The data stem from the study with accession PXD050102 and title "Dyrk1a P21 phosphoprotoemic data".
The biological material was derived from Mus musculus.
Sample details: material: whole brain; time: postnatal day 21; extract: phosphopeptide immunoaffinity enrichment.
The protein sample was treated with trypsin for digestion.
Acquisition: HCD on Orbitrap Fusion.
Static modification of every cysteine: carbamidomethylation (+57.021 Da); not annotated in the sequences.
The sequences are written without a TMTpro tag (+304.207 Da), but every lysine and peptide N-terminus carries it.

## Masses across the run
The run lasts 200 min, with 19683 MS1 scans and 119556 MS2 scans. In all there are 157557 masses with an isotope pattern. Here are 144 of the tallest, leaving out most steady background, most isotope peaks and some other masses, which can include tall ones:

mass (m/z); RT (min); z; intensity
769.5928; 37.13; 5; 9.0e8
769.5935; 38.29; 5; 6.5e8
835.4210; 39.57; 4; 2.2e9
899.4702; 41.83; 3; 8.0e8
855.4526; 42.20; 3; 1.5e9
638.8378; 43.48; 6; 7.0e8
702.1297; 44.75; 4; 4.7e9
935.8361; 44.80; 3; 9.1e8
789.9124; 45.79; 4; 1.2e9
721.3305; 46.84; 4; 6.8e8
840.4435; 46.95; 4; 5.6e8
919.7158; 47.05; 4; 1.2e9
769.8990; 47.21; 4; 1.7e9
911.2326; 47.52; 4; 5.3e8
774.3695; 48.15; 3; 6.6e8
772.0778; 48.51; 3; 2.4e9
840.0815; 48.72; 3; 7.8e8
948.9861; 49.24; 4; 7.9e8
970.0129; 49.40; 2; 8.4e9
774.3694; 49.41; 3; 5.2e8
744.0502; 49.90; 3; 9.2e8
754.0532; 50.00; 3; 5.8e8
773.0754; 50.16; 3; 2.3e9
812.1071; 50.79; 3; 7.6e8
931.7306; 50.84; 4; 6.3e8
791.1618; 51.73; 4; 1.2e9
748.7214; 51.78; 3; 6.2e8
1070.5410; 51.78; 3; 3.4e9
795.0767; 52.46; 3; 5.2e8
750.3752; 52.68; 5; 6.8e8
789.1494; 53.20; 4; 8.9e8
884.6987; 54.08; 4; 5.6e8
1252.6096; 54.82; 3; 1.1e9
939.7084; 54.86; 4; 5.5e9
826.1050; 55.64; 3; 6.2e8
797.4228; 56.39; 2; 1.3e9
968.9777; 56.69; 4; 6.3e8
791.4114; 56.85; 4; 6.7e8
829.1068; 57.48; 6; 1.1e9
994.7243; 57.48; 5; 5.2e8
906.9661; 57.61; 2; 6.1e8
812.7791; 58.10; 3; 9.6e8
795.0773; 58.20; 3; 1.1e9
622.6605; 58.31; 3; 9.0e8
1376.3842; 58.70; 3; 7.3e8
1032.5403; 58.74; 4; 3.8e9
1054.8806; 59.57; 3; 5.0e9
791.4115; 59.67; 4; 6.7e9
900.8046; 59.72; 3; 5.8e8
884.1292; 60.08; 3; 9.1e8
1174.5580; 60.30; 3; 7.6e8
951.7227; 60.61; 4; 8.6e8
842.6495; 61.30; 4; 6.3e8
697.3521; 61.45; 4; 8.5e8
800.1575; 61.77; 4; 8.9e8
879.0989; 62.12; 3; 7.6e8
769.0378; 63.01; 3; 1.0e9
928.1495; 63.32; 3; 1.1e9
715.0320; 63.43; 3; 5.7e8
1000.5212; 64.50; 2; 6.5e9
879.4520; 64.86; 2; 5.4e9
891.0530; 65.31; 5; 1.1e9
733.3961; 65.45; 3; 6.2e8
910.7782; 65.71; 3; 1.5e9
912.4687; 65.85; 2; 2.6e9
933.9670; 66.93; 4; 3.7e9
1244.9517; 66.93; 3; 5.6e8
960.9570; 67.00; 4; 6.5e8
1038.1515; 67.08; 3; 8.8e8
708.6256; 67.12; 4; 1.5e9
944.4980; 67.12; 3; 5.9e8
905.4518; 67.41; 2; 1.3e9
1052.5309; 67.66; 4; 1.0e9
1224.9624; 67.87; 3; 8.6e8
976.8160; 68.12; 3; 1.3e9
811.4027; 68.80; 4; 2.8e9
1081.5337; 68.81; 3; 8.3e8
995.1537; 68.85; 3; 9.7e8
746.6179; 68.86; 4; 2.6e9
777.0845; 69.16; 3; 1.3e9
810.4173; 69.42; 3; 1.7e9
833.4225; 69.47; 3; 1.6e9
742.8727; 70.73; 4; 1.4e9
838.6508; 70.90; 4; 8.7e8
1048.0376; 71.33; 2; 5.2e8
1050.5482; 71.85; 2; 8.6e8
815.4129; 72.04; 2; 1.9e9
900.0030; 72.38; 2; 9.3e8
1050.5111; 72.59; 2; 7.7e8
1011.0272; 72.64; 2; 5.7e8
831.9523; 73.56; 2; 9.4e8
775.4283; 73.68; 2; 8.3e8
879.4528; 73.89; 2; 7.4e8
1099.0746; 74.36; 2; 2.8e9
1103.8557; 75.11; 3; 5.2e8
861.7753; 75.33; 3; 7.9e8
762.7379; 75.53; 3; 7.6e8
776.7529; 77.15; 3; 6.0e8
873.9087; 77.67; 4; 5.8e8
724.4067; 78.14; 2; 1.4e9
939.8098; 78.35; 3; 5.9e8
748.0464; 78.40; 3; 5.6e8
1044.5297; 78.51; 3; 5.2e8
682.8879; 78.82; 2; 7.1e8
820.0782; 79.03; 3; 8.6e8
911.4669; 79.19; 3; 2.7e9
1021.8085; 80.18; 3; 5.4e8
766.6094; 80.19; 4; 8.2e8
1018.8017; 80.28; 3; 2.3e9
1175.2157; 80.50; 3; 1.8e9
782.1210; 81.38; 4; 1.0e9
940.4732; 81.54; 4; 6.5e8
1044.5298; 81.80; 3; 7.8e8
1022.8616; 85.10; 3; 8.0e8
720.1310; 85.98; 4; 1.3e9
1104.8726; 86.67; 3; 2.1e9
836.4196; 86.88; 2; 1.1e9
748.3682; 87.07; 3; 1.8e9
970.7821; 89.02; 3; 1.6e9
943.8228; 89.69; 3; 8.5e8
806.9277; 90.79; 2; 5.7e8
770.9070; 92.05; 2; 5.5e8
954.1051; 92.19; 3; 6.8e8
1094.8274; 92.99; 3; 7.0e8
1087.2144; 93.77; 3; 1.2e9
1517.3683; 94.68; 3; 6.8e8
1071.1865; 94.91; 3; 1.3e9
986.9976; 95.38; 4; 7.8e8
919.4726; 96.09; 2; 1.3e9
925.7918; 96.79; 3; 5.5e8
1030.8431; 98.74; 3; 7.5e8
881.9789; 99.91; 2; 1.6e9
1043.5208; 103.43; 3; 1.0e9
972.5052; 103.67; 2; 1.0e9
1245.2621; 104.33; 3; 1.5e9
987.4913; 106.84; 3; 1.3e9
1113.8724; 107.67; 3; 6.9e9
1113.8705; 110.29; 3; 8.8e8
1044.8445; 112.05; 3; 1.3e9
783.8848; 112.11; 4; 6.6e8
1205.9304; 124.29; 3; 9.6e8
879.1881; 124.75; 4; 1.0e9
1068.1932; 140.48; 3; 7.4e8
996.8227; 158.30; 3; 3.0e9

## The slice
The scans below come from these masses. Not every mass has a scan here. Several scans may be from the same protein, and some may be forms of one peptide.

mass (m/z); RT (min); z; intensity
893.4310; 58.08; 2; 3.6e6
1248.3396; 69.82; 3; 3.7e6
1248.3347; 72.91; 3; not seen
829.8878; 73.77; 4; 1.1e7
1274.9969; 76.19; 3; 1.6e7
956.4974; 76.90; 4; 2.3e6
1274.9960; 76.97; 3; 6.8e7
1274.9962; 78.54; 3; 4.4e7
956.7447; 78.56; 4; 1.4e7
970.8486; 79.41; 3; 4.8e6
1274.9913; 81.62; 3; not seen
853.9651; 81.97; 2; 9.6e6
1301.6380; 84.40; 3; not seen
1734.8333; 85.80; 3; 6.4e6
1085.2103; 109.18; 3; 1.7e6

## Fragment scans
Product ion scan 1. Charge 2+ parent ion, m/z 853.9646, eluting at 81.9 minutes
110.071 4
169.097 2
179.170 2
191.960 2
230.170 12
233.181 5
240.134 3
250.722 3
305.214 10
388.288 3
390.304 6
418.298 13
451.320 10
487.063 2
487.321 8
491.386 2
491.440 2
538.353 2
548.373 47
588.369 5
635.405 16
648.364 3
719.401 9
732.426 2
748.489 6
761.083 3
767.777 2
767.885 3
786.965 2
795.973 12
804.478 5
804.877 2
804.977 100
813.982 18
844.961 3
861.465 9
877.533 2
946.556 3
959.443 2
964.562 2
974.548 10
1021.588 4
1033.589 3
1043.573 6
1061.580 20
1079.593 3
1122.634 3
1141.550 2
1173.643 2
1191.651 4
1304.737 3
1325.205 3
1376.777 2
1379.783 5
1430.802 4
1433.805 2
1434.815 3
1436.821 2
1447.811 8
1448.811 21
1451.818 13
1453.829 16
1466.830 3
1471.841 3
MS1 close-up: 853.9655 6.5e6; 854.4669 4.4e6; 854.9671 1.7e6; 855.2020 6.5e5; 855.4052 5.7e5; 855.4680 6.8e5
Assigned peaks:
305.214: cleaved tag
390.304: a1
418.298: b1
451.320: y1
487.321: b2-H3PO4
548.373: y2
588.369: b3-H3PO4
635.405: y3
732.426: b5-H3PO4
748.489: y4
804.977: parent-H3PO4 2+
844.961: parent-H2O 2+
861.465: b6-H3PO4
877.533: y5
946.556: y6-H2O
959.443: b6
964.562: y6
974.548: b7-H3PO4
1021.588: y7
1061.580: b8-H3PO4
1122.634: y8
1141.550: b8-H2O
1191.651: y9-H3PO4
Best hit: LS(ph)TGSELSPK
ID confidence: 0.98
Source protein: MAP7 domain-containing protein 1 (Map7d1, A2AJI0)

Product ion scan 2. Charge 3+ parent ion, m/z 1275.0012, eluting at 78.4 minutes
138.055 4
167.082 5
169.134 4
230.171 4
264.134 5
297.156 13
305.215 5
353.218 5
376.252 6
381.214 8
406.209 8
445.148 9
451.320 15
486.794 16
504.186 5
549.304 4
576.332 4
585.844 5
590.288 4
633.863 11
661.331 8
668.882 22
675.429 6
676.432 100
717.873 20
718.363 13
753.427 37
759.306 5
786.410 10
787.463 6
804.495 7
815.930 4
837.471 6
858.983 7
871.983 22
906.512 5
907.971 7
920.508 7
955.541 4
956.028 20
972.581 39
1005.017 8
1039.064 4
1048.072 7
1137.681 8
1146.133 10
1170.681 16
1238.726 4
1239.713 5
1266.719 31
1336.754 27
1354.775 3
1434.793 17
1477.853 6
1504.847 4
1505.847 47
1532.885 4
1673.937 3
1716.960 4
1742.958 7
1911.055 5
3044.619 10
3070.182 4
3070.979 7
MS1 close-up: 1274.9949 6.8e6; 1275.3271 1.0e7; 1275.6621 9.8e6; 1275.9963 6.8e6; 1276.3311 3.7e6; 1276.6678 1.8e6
Assigned peaks:
297.156: int PAQ
305.215: cleaved tag
376.252: b1
381.214: int PSPV
451.320: y1
486.794: y6 2+
504.186: int PAS(ph)PA
549.304: int PAPSPV
576.332: b3
585.844: y8 2+
633.863: b6 2+
668.882: y10-H3PO4 2+
676.432: y3
717.873: y10 2+
753.427: b9 2+
787.463: y4-NH3
804.495: y4
815.930: y12 2+
837.471: b11 2+
858.983: y14-H3PO4 2+
871.983: b12-H3PO4 2+
907.971: y14 2+
920.508: b13-H3PO4 2+
956.028: b14-H3PO4 2+
972.581: y6
1005.017: b14 2+
1048.072: b16-H3PO4 2+
1137.681: b5
1146.133: b18-H3PO4 2+
1170.681: y8
1238.726: a6
1239.713: y9-H3PO4
1266.719: b6
1336.754: y10-H3PO4
1477.853: a9
1505.847: b9
1532.885: y12-H3PO4
1673.937: b11
1716.960: y14-H3PO4
1742.958: b12-H3PO4
1911.055: b14-H3PO4
Best hit: AAEEKEPAAPAS(ph)PAPSPVPS(ph)PTPAQPQK
ID confidence: 0.99
Source protein: MAP7 domain-containing protein 1 (Map7d1, A2AJI0)

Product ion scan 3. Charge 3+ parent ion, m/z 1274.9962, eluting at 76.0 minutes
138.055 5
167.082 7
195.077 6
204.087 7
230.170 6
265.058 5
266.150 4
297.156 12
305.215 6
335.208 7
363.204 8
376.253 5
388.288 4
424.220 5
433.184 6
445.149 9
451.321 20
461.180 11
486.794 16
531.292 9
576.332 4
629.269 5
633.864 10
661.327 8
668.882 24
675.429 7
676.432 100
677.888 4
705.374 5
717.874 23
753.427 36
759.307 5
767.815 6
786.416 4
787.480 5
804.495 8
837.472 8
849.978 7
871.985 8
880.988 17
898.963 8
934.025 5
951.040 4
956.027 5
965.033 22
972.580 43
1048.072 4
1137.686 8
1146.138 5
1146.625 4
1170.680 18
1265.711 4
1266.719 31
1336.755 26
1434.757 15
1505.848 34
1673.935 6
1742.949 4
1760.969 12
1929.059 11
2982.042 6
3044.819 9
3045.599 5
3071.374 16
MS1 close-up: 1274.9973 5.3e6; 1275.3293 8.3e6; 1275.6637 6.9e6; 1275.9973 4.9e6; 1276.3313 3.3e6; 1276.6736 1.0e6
Same precursor as scan 2, but 2 min earlier. A modification may sit on another residue here, which would move the fragments between the two sites. Shared peaks include that scan's b11 2+, y1, y3, y4, y6, y6 2+, y8 and y10 2+.
Assigned peaks:
265.058: int PS(ph)
266.150: int PAP
297.156: int PAQ
305.215: cleaved tag
376.253: b1
424.220: int PASPA
451.321: y1
461.180: int PS(ph)PV
486.794: y6 2+
576.332: b3
629.269: int PAPS(ph)PV
633.864: b6 2+
668.882: y10-H3PO4 2+
676.432: y3
705.374: b4
717.874: y10 2+
753.427: b9 2+
804.495: y4
837.472: b11 2+
871.985: b12-H2O 2+
880.988: b12 2+
898.963: y14-H3PO4 2+
956.027: b14-H2O 2+
965.033: b14 2+
972.580: y6
1048.072: b16-H3PO4 2+
1137.686: b5
1146.138: b18-H3PO4 2+
1170.680: y8
1266.719: b6
1336.755: y10-H3PO4
1505.848: b9
1673.935: b11
1742.949: b12-H2O
1760.969: b12
1929.059: b14
Best hit: AAEEKEPAAPASPAPS(ph)PVPS(ph)PTPAQPQK
ID confidence: 0.98
Source protein: MAP7 domain-containing protein 1 (Map7d1, A2AJI0)

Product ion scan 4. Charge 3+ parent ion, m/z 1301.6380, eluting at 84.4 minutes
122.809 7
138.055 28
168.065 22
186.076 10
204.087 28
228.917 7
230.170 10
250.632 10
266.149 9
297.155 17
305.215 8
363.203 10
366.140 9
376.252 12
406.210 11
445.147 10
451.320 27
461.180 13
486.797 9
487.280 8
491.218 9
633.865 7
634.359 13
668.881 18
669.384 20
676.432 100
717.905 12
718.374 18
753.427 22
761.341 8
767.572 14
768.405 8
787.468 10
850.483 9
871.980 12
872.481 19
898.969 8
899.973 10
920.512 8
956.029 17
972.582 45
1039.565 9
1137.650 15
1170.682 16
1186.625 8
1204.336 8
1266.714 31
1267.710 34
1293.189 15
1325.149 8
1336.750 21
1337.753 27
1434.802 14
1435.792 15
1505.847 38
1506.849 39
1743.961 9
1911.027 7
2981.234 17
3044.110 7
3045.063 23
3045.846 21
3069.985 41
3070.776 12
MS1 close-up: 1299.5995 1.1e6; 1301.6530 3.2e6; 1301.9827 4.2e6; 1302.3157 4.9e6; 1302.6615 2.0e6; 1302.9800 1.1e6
Relative to scan 2, the neutral mass is about 79.91 Da heavier. The peaks in common include that scan's b6 2+, b9, b9 2+, y1, y3, y6, y6 2+ and y8.
Assigned peaks:
266.149: int PAP
297.155: int PAQ
305.215: cleaved tag
376.252: b1
451.320: y1
461.180: int PS(ph)PV
486.797: y6 2+
633.865: b6 2+
668.881: y10-H3PO4 2+
669.384: y10-H3PO4 2+ isotope
676.432: y3
717.905: b8 2+
753.427: b9 2+
787.468: y4-NH3
871.980: b12-H3PO4 2+
872.481: b12-H3PO4 2+ isotope
898.969: y14-H3PO4 2+
920.512: b13-H3PO4 2+
956.029: b14-H3PO4 2+
972.582: y6
1170.682: y8
1266.714: b6
1267.710: b6 isotope
1336.750: y10-H3PO4
1337.753: y10-H3PO4 isotope
1434.802: b8
1505.847: b9
1506.849: b9 isotope
Best hit: AAEEKEPAAPAS(ph)PAPS(ph)PVPS(ph)PTPAQPQK
ID confidence: 0.85
Source protein: MAP7 domain-containing protein 1 (Map7d1, A2AJI0)

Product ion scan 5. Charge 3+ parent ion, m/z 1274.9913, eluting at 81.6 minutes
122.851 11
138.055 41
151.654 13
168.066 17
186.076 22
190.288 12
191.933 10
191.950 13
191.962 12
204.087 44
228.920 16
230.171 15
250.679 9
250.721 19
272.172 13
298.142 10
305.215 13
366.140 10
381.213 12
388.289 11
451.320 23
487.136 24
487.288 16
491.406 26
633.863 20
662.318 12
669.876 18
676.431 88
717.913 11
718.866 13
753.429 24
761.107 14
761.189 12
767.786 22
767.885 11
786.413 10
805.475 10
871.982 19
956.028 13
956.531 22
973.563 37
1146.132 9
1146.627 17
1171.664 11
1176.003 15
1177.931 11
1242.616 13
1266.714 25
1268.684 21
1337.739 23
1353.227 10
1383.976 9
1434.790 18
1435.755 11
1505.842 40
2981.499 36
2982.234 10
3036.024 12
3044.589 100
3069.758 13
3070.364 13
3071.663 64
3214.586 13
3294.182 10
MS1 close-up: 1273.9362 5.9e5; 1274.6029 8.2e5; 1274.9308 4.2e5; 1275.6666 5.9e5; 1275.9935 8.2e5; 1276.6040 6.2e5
Assigned peaks:
298.142: int EPA
305.215: cleaved tag
381.213: int PSPV
451.320: y1
633.863: b6 2+
676.431: y3
717.913: b8 2+
753.429: b9 2+
871.982: b12-H3PO4 2+
956.028: b14-H3PO4 2+
956.531: b14-H3PO4 2+ isotope
1146.132: b18-H3PO4 2+
1146.627: b18-H3PO4 2+ isotope
1266.714: b6
1434.790: b8
1505.842: b9
Best hit: AAEEKEPAAPAS(ph)PAPSPVPSPT(ph)PAQPQK
ID confidence: 0.40
Lower-ranked matches: AAEEKEPAAPAS(ph)PAPSPVPS(ph)PTPAQPQK (0.35); AAEEKEPAAPAS(ph)PAPS(ph)PVPSPTPAQPQK (0.10)
Localization is not certain.
Source protein: MAP7 domain-containing protein 1 (Map7d1, A2AJI0)

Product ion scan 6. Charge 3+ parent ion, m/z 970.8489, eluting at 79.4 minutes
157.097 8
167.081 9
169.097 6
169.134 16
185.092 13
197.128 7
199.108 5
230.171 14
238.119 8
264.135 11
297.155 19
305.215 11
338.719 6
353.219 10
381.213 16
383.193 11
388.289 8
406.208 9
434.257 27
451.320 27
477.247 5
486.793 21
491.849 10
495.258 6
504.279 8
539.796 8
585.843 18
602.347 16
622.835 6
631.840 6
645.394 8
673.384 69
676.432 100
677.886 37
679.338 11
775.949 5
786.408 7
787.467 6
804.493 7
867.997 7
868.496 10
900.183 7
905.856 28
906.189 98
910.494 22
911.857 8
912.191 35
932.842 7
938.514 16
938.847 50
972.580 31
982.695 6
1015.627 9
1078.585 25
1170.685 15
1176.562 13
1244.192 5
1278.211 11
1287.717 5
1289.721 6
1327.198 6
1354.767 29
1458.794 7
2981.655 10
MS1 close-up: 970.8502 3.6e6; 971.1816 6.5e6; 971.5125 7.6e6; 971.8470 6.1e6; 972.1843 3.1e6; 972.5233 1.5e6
Against scan 3, the neutral mass is about 912.44 Da lighter. Recurring here: that scan's y1, y3, y4, y6, y6 2+ and y8.
Assigned peaks:
157.097: int PS-CO
167.081: int PS-H2O
169.097: int PA
169.134: int PV-CO
185.092: int PS
197.128: int PV
199.108: int PT
297.155: int PAQ
305.215: cleaved tag
338.719: y3 2+
381.213: int PSPV
383.193: int PSPT
434.257: b1
451.320: y1
486.793: y6 2+
495.258: int PTPAQ
585.843: y8 2+
602.347: b3
645.394: a4
673.384: b4
676.432: y3
677.886: y10 2+
775.949: y12 2+
787.467: y4-NH3
804.493: y4
867.997: y14 2+
868.496: y14 2+ isotope
910.494: b7-H3PO4
972.580: y6
1078.585: b9-H3PO4
1170.685: y8
1176.562: b9
1354.767: y10
1458.794: b13-H3PO4
Best hit: EPAAPAS(ph)PAPSPVPSPTPAQPQK
ID confidence: 0.99
Source protein: MAP7 domain-containing protein 1 (Map7d1, A2AJI0)

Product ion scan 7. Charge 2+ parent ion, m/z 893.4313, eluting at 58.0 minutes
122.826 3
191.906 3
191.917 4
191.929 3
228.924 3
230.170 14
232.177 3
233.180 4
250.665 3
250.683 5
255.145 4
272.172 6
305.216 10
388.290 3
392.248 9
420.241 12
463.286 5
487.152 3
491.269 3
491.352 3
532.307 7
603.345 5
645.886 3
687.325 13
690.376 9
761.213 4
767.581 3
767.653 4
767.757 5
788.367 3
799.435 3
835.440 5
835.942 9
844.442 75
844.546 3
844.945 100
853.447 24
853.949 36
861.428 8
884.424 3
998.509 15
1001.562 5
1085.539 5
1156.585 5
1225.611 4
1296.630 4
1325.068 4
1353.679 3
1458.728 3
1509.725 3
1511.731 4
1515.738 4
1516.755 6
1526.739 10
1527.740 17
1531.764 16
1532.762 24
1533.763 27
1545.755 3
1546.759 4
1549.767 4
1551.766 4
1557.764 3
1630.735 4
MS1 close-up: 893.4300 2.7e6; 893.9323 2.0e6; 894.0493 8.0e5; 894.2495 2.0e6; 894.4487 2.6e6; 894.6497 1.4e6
Assigned peaks:
255.145: y2-NH3
272.172: y2
305.216: cleaved tag
392.248: b1
463.286: b2
532.307: b3-H3PO4
603.345: b4-H3PO4
687.325: y6
690.376: b5-H3PO4
844.442: parent-H3PO4 2+
844.945: parent-H3PO4 2+ isotope
884.424: parent-H2O 2+
998.509: y9
1001.562: b8-H3PO4
1085.539: y10
1156.585: y11
1225.611: y12-H3PO4
1296.630: y13-H3PO4
Best hit: SAS(ph)ASPLTPCSAPR
ID confidence: 0.99
Source protein: MAP7 domain-containing protein 1 (Map7d1, A2AJI0)

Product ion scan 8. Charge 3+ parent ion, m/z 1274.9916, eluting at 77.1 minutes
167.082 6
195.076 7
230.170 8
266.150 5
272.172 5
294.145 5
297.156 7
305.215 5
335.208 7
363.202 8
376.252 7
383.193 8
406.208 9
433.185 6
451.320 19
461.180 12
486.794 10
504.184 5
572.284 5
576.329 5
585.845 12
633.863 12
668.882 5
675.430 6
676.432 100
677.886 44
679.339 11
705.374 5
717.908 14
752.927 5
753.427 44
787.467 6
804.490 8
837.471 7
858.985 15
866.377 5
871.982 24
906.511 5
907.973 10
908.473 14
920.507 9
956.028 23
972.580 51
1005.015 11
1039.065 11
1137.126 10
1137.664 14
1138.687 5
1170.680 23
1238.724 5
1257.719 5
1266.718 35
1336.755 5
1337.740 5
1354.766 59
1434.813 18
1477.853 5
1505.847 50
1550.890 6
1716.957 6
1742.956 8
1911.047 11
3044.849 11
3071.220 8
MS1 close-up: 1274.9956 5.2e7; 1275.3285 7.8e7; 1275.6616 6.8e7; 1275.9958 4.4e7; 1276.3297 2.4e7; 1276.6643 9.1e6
The same precursor as scan 3. A modification may sit on another residue here, which would move the fragments between the two sites. Recurring here: scan 3's b9 2+, b11 2+, y1, y3, y4, y6, y6 2+ and y8.
Assigned peaks:
266.150: int PAP
297.156: int PAQ
305.215: cleaved tag
376.252: b1
383.193: int PSPT
451.320: y1
461.180: int PS(ph)PV
486.794: y6 2+
504.184: int PAS(ph)PA
576.329: b3
585.845: y8 2+
633.863: b6 2+
668.882: y10-H2O 2+
676.432: y3
677.886: y10 2+
705.374: b4
717.908: b8 2+
753.427: b9 2+
787.467: y4-NH3
804.490: y4
837.471: b11 2+
858.985: y14-H3PO4 2+
871.982: b12-H3PO4 2+
907.973: y14 2+
908.473: y14 2+ isotope
920.507: b13-H3PO4 2+
956.028: b14-H3PO4 2+
972.580: y6
1005.015: b14 2+
1170.680: y8
1238.724: a6
1257.719: y9
1266.718: b6
1336.755: y10-H2O
1337.740: y10-NH3
1354.766: y10
1434.813: b8
1477.853: a9
1505.847: b9
1550.890: y12
1716.957: y14-H3PO4
1742.956: b12-H3PO4
1911.047: b14-H3PO4
Best hit: AAEEKEPAAPAS(ph)PAPS(ph)PVPSPTPAQPQK
ID confidence: 0.99
Source protein: MAP7 domain-containing protein 1 (Map7d1, A2AJI0)

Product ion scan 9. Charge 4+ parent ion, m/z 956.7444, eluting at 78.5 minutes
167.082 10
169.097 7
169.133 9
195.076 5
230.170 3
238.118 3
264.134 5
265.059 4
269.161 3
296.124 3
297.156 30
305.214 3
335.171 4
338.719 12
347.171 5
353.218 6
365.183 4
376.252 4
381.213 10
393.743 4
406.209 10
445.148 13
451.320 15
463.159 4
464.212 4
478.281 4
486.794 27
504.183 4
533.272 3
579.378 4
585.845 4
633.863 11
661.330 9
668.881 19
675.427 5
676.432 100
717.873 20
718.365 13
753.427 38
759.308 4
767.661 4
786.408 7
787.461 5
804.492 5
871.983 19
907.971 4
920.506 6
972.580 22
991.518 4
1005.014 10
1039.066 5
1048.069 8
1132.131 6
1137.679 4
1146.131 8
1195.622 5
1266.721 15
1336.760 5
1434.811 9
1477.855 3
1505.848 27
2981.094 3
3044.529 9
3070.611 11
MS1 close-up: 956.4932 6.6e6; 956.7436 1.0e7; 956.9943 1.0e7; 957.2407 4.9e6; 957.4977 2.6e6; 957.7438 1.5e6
Assigned peaks:
169.097: int PA
265.059: int S(ph)P
297.156: int PAQ
305.214: cleaved tag
338.719: y3 2+
376.252: b1
381.213: int PSPV
451.320: y1
463.159: int PS(ph)PT
478.281: y6-NH3 2+
486.794: y6 2+
504.183: int PAS(ph)PA
579.378: y2
585.845: y8 2+
633.863: b6 2+
668.881: y10-H3PO4 2+
676.432: y3
717.873: y10 2+
753.427: b9 2+
787.461: y4-NH3
804.492: y4
871.983: b12-H3PO4 2+
907.971: y14 2+
920.506: b13-H3PO4 2+
972.580: y6
1005.014: b14 2+
1048.069: b16-H3PO4 2+
1137.679: b5
1146.131: b18-H3PO4 2+
1266.721: b6
1336.760: y10-H3PO4
1434.811: b8
1477.855: a9
1505.848: b9
Best hit: AAEEKEPAAPAS(ph)PAPSPVPS(ph)PTPAQPQK via the M+1 peak
ID confidence: 0.90
Lower-ranked matches: AAEEKEPAAPAS(ph)PAPSPVPSPT(ph)PAQPQK via the M+1 peak (0.05)
Localization is not certain.
Source protein: MAP7 domain-containing protein 1 (Map7d1, A2AJI0)

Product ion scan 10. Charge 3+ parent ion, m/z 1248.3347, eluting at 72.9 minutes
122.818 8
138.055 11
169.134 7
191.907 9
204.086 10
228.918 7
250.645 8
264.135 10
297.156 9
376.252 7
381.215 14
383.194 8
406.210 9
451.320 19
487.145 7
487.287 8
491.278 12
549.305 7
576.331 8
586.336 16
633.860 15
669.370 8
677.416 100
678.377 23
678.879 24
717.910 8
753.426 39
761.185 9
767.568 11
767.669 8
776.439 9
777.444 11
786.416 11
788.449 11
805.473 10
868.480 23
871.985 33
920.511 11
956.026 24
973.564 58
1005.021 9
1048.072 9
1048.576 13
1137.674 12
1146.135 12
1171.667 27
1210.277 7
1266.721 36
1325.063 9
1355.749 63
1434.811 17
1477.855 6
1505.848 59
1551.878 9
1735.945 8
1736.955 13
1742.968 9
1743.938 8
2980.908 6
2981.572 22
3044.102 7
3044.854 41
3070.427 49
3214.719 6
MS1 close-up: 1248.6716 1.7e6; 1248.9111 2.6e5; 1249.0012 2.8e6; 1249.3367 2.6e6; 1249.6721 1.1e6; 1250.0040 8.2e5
Relative to scan 8, this peptide measures about 79.97 Da lighter. Recurring here: that scan's b6, b6 2+, b8, b8 2+, b9, b9 2+, b14 2+ and y1.
Assigned peaks:
297.156: int PAQ
376.252: b1
381.215: int PSPV
383.194: int PSPT
451.320: y1
549.305: int PAPSPV
576.331: b3
633.860: b6 2+
669.370: y10-NH3 2+
717.910: b8 2+
753.426: b9 2+
788.449: int EKEP
871.985: b12-H3PO4 2+
920.511: b13-H3PO4 2+
956.026: b14-H3PO4 2+
1005.021: b14 2+
1048.072: b16-H3PO4 2+
1048.576: b16-H3PO4 2+ isotope
1137.674: b5
1146.135: b18-H3PO4 2+
1266.721: b6
1434.811: b8
1477.855: a9
1505.848: b9
1742.968: b12-H3PO4
Best hit: AAEEKEPAAPAS(ph)PAPSPVPSPTPAQPQK
ID confidence: 0.90
Source protein: MAP7 domain-containing protein 1 (Map7d1, A2AJI0)

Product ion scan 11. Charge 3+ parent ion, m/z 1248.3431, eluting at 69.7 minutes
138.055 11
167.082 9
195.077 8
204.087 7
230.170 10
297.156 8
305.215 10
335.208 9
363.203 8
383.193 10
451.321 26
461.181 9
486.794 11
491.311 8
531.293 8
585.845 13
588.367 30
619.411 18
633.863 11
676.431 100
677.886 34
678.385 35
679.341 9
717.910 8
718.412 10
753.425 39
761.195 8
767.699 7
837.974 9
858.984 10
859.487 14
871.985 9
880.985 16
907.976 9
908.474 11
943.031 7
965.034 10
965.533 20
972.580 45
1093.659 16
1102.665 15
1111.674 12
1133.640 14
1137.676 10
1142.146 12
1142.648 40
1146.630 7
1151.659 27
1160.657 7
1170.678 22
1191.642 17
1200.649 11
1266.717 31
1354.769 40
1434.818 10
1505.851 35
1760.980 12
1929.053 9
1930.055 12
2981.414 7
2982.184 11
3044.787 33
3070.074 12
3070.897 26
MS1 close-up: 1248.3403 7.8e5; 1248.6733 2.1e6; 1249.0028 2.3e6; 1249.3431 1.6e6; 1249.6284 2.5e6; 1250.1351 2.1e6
The same precursor as scan 10, but 3 min earlier. A modification may sit on another residue here, which would move the fragments between the two sites. Shared peaks include that scan's b5, b6, b6 2+, b8, b8 2+, b9, b9 2+ and y1.
Assigned peaks:
297.156: int PAQ
305.215: cleaved tag
383.193: int PSPT
451.321: y1
461.181: int PS(ph)PV
486.794: y6 2+
585.845: y8 2+
633.863: b6 2+
676.431: y3
677.886: y10 2+
678.385: y10 2+ isotope
717.910: b8 2+
718.412: y11-H2O 2+
753.425: b9 2+
858.984: y14-H3PO4 2+
859.487: y14-H3PO4 2+ isotope
871.985: b12-H2O 2+
880.985: b12 2+
907.976: y14 2+
908.474: y14 2+ isotope
943.031: y16-H3PO4 2+
965.034: b14 2+
965.533: b14 2+ isotope
972.580: y6
1137.676: b5
1170.678: y8
1266.717: b6
1354.769: y10
1434.818: b8
1505.851: b9
1760.980: b12
1929.053: b14
1930.055: b14 isotope
Best hit: AAEEKEPAAPASPAPS(ph)PVPSPTPAQPQK
ID confidence: 0.90
Source protein: MAP7 domain-containing protein 1 (Map7d1, A2AJI0)

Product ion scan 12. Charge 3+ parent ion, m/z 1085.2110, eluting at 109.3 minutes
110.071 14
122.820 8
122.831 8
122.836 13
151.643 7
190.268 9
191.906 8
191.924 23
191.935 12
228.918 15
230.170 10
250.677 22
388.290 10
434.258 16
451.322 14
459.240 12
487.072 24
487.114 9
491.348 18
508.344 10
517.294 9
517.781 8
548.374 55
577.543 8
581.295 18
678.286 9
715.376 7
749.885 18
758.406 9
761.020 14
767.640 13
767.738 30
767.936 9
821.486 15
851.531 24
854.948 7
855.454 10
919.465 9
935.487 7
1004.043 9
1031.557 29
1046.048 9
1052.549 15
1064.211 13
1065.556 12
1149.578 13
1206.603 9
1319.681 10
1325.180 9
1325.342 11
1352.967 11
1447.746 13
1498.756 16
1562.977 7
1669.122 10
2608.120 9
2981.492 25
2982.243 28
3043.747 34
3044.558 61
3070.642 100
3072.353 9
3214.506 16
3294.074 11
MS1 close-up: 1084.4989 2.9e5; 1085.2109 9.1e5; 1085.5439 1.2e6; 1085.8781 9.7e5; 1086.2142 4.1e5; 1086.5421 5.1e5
Assigned peaks:
110.071: immonium H
434.258: b1
451.322: y1
517.294: b2-CH4SO
548.374: y2
581.295: b2
715.376: y3
758.406: b5-CH4SO
821.486: y5-H3PO4
919.465: y5
935.487: b6
1046.048: b17 2+
1149.578: b8
1206.603: b9
1319.681: b10
1447.746: b11
Best hit: EM(ox)PGSLVN(deam)GLQPLPAHQENGFS(ph)PK via the M+1 peak
ID confidence: 0.70
Lower-ranked matches: EM(ox)PGSLVNGLQPLPAHQEN(deam)GFS(ph)PK via the M+1 peak (0.20)
Source protein: MAP7 domain-containing protein 1 (Map7d1, A2AJI0)

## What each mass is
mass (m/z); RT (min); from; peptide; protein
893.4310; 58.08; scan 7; SAS(ph)ASPLTPCSAPR; Map7d1
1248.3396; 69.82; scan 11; AAEEKEPAAPASPAPS(ph)PVPSPTPAQPQK; Map7d1
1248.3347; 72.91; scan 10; AAEEKEPAAPAS(ph)PAPSPVPSPTPAQPQK; Map7d1
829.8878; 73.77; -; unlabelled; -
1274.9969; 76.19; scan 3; AAEEKEPAAPASPAPS(ph)PVPS(ph)PTPAQPQK; Map7d1
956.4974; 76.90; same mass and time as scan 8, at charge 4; AAEEKEPAAPAS(ph)PAPS(ph)PVPSPTPAQPQK; Map7d1
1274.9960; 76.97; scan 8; AAEEKEPAAPAS(ph)PAPS(ph)PVPSPTPAQPQK; Map7d1
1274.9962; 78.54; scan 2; AAEEKEPAAPAS(ph)PAPSPVPS(ph)PTPAQPQK; Map7d1
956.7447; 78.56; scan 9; AAEEKEPAAPAS(ph)PAPSPVPS(ph)PTPAQPQK via the M+1 peak (site uncertain); Map7d1
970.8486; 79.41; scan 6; EPAAPAS(ph)PAPSPVPSPTPAQPQK; Map7d1
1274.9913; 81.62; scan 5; AAEEKEPAAPAS(ph)PAPSPVPSPT(ph)PAQPQK (site uncertain); Map7d1
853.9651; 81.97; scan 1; LS(ph)TGSELSPK; Map7d1
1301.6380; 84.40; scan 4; AAEEKEPAAPAS(ph)PAPS(ph)PVPS(ph)PTPAQPQK; Map7d1
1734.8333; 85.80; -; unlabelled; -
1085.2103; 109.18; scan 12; EM(ox)PGSLVN(deam)GLQPLPAHQENGFS(ph)PK via the M+1 peak (uncertain); Map7d1

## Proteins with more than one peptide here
- Scans 1, 2, 3, 4, 5, 6, 7, 8, 9, 10, 11 and 12: 5 peptides of MAP7 domain-containing protein 1 (Map7d1, A2AJI0). These scans cover residues 366-379, 453-462, 533-560 and 784-807 of its 846 residues.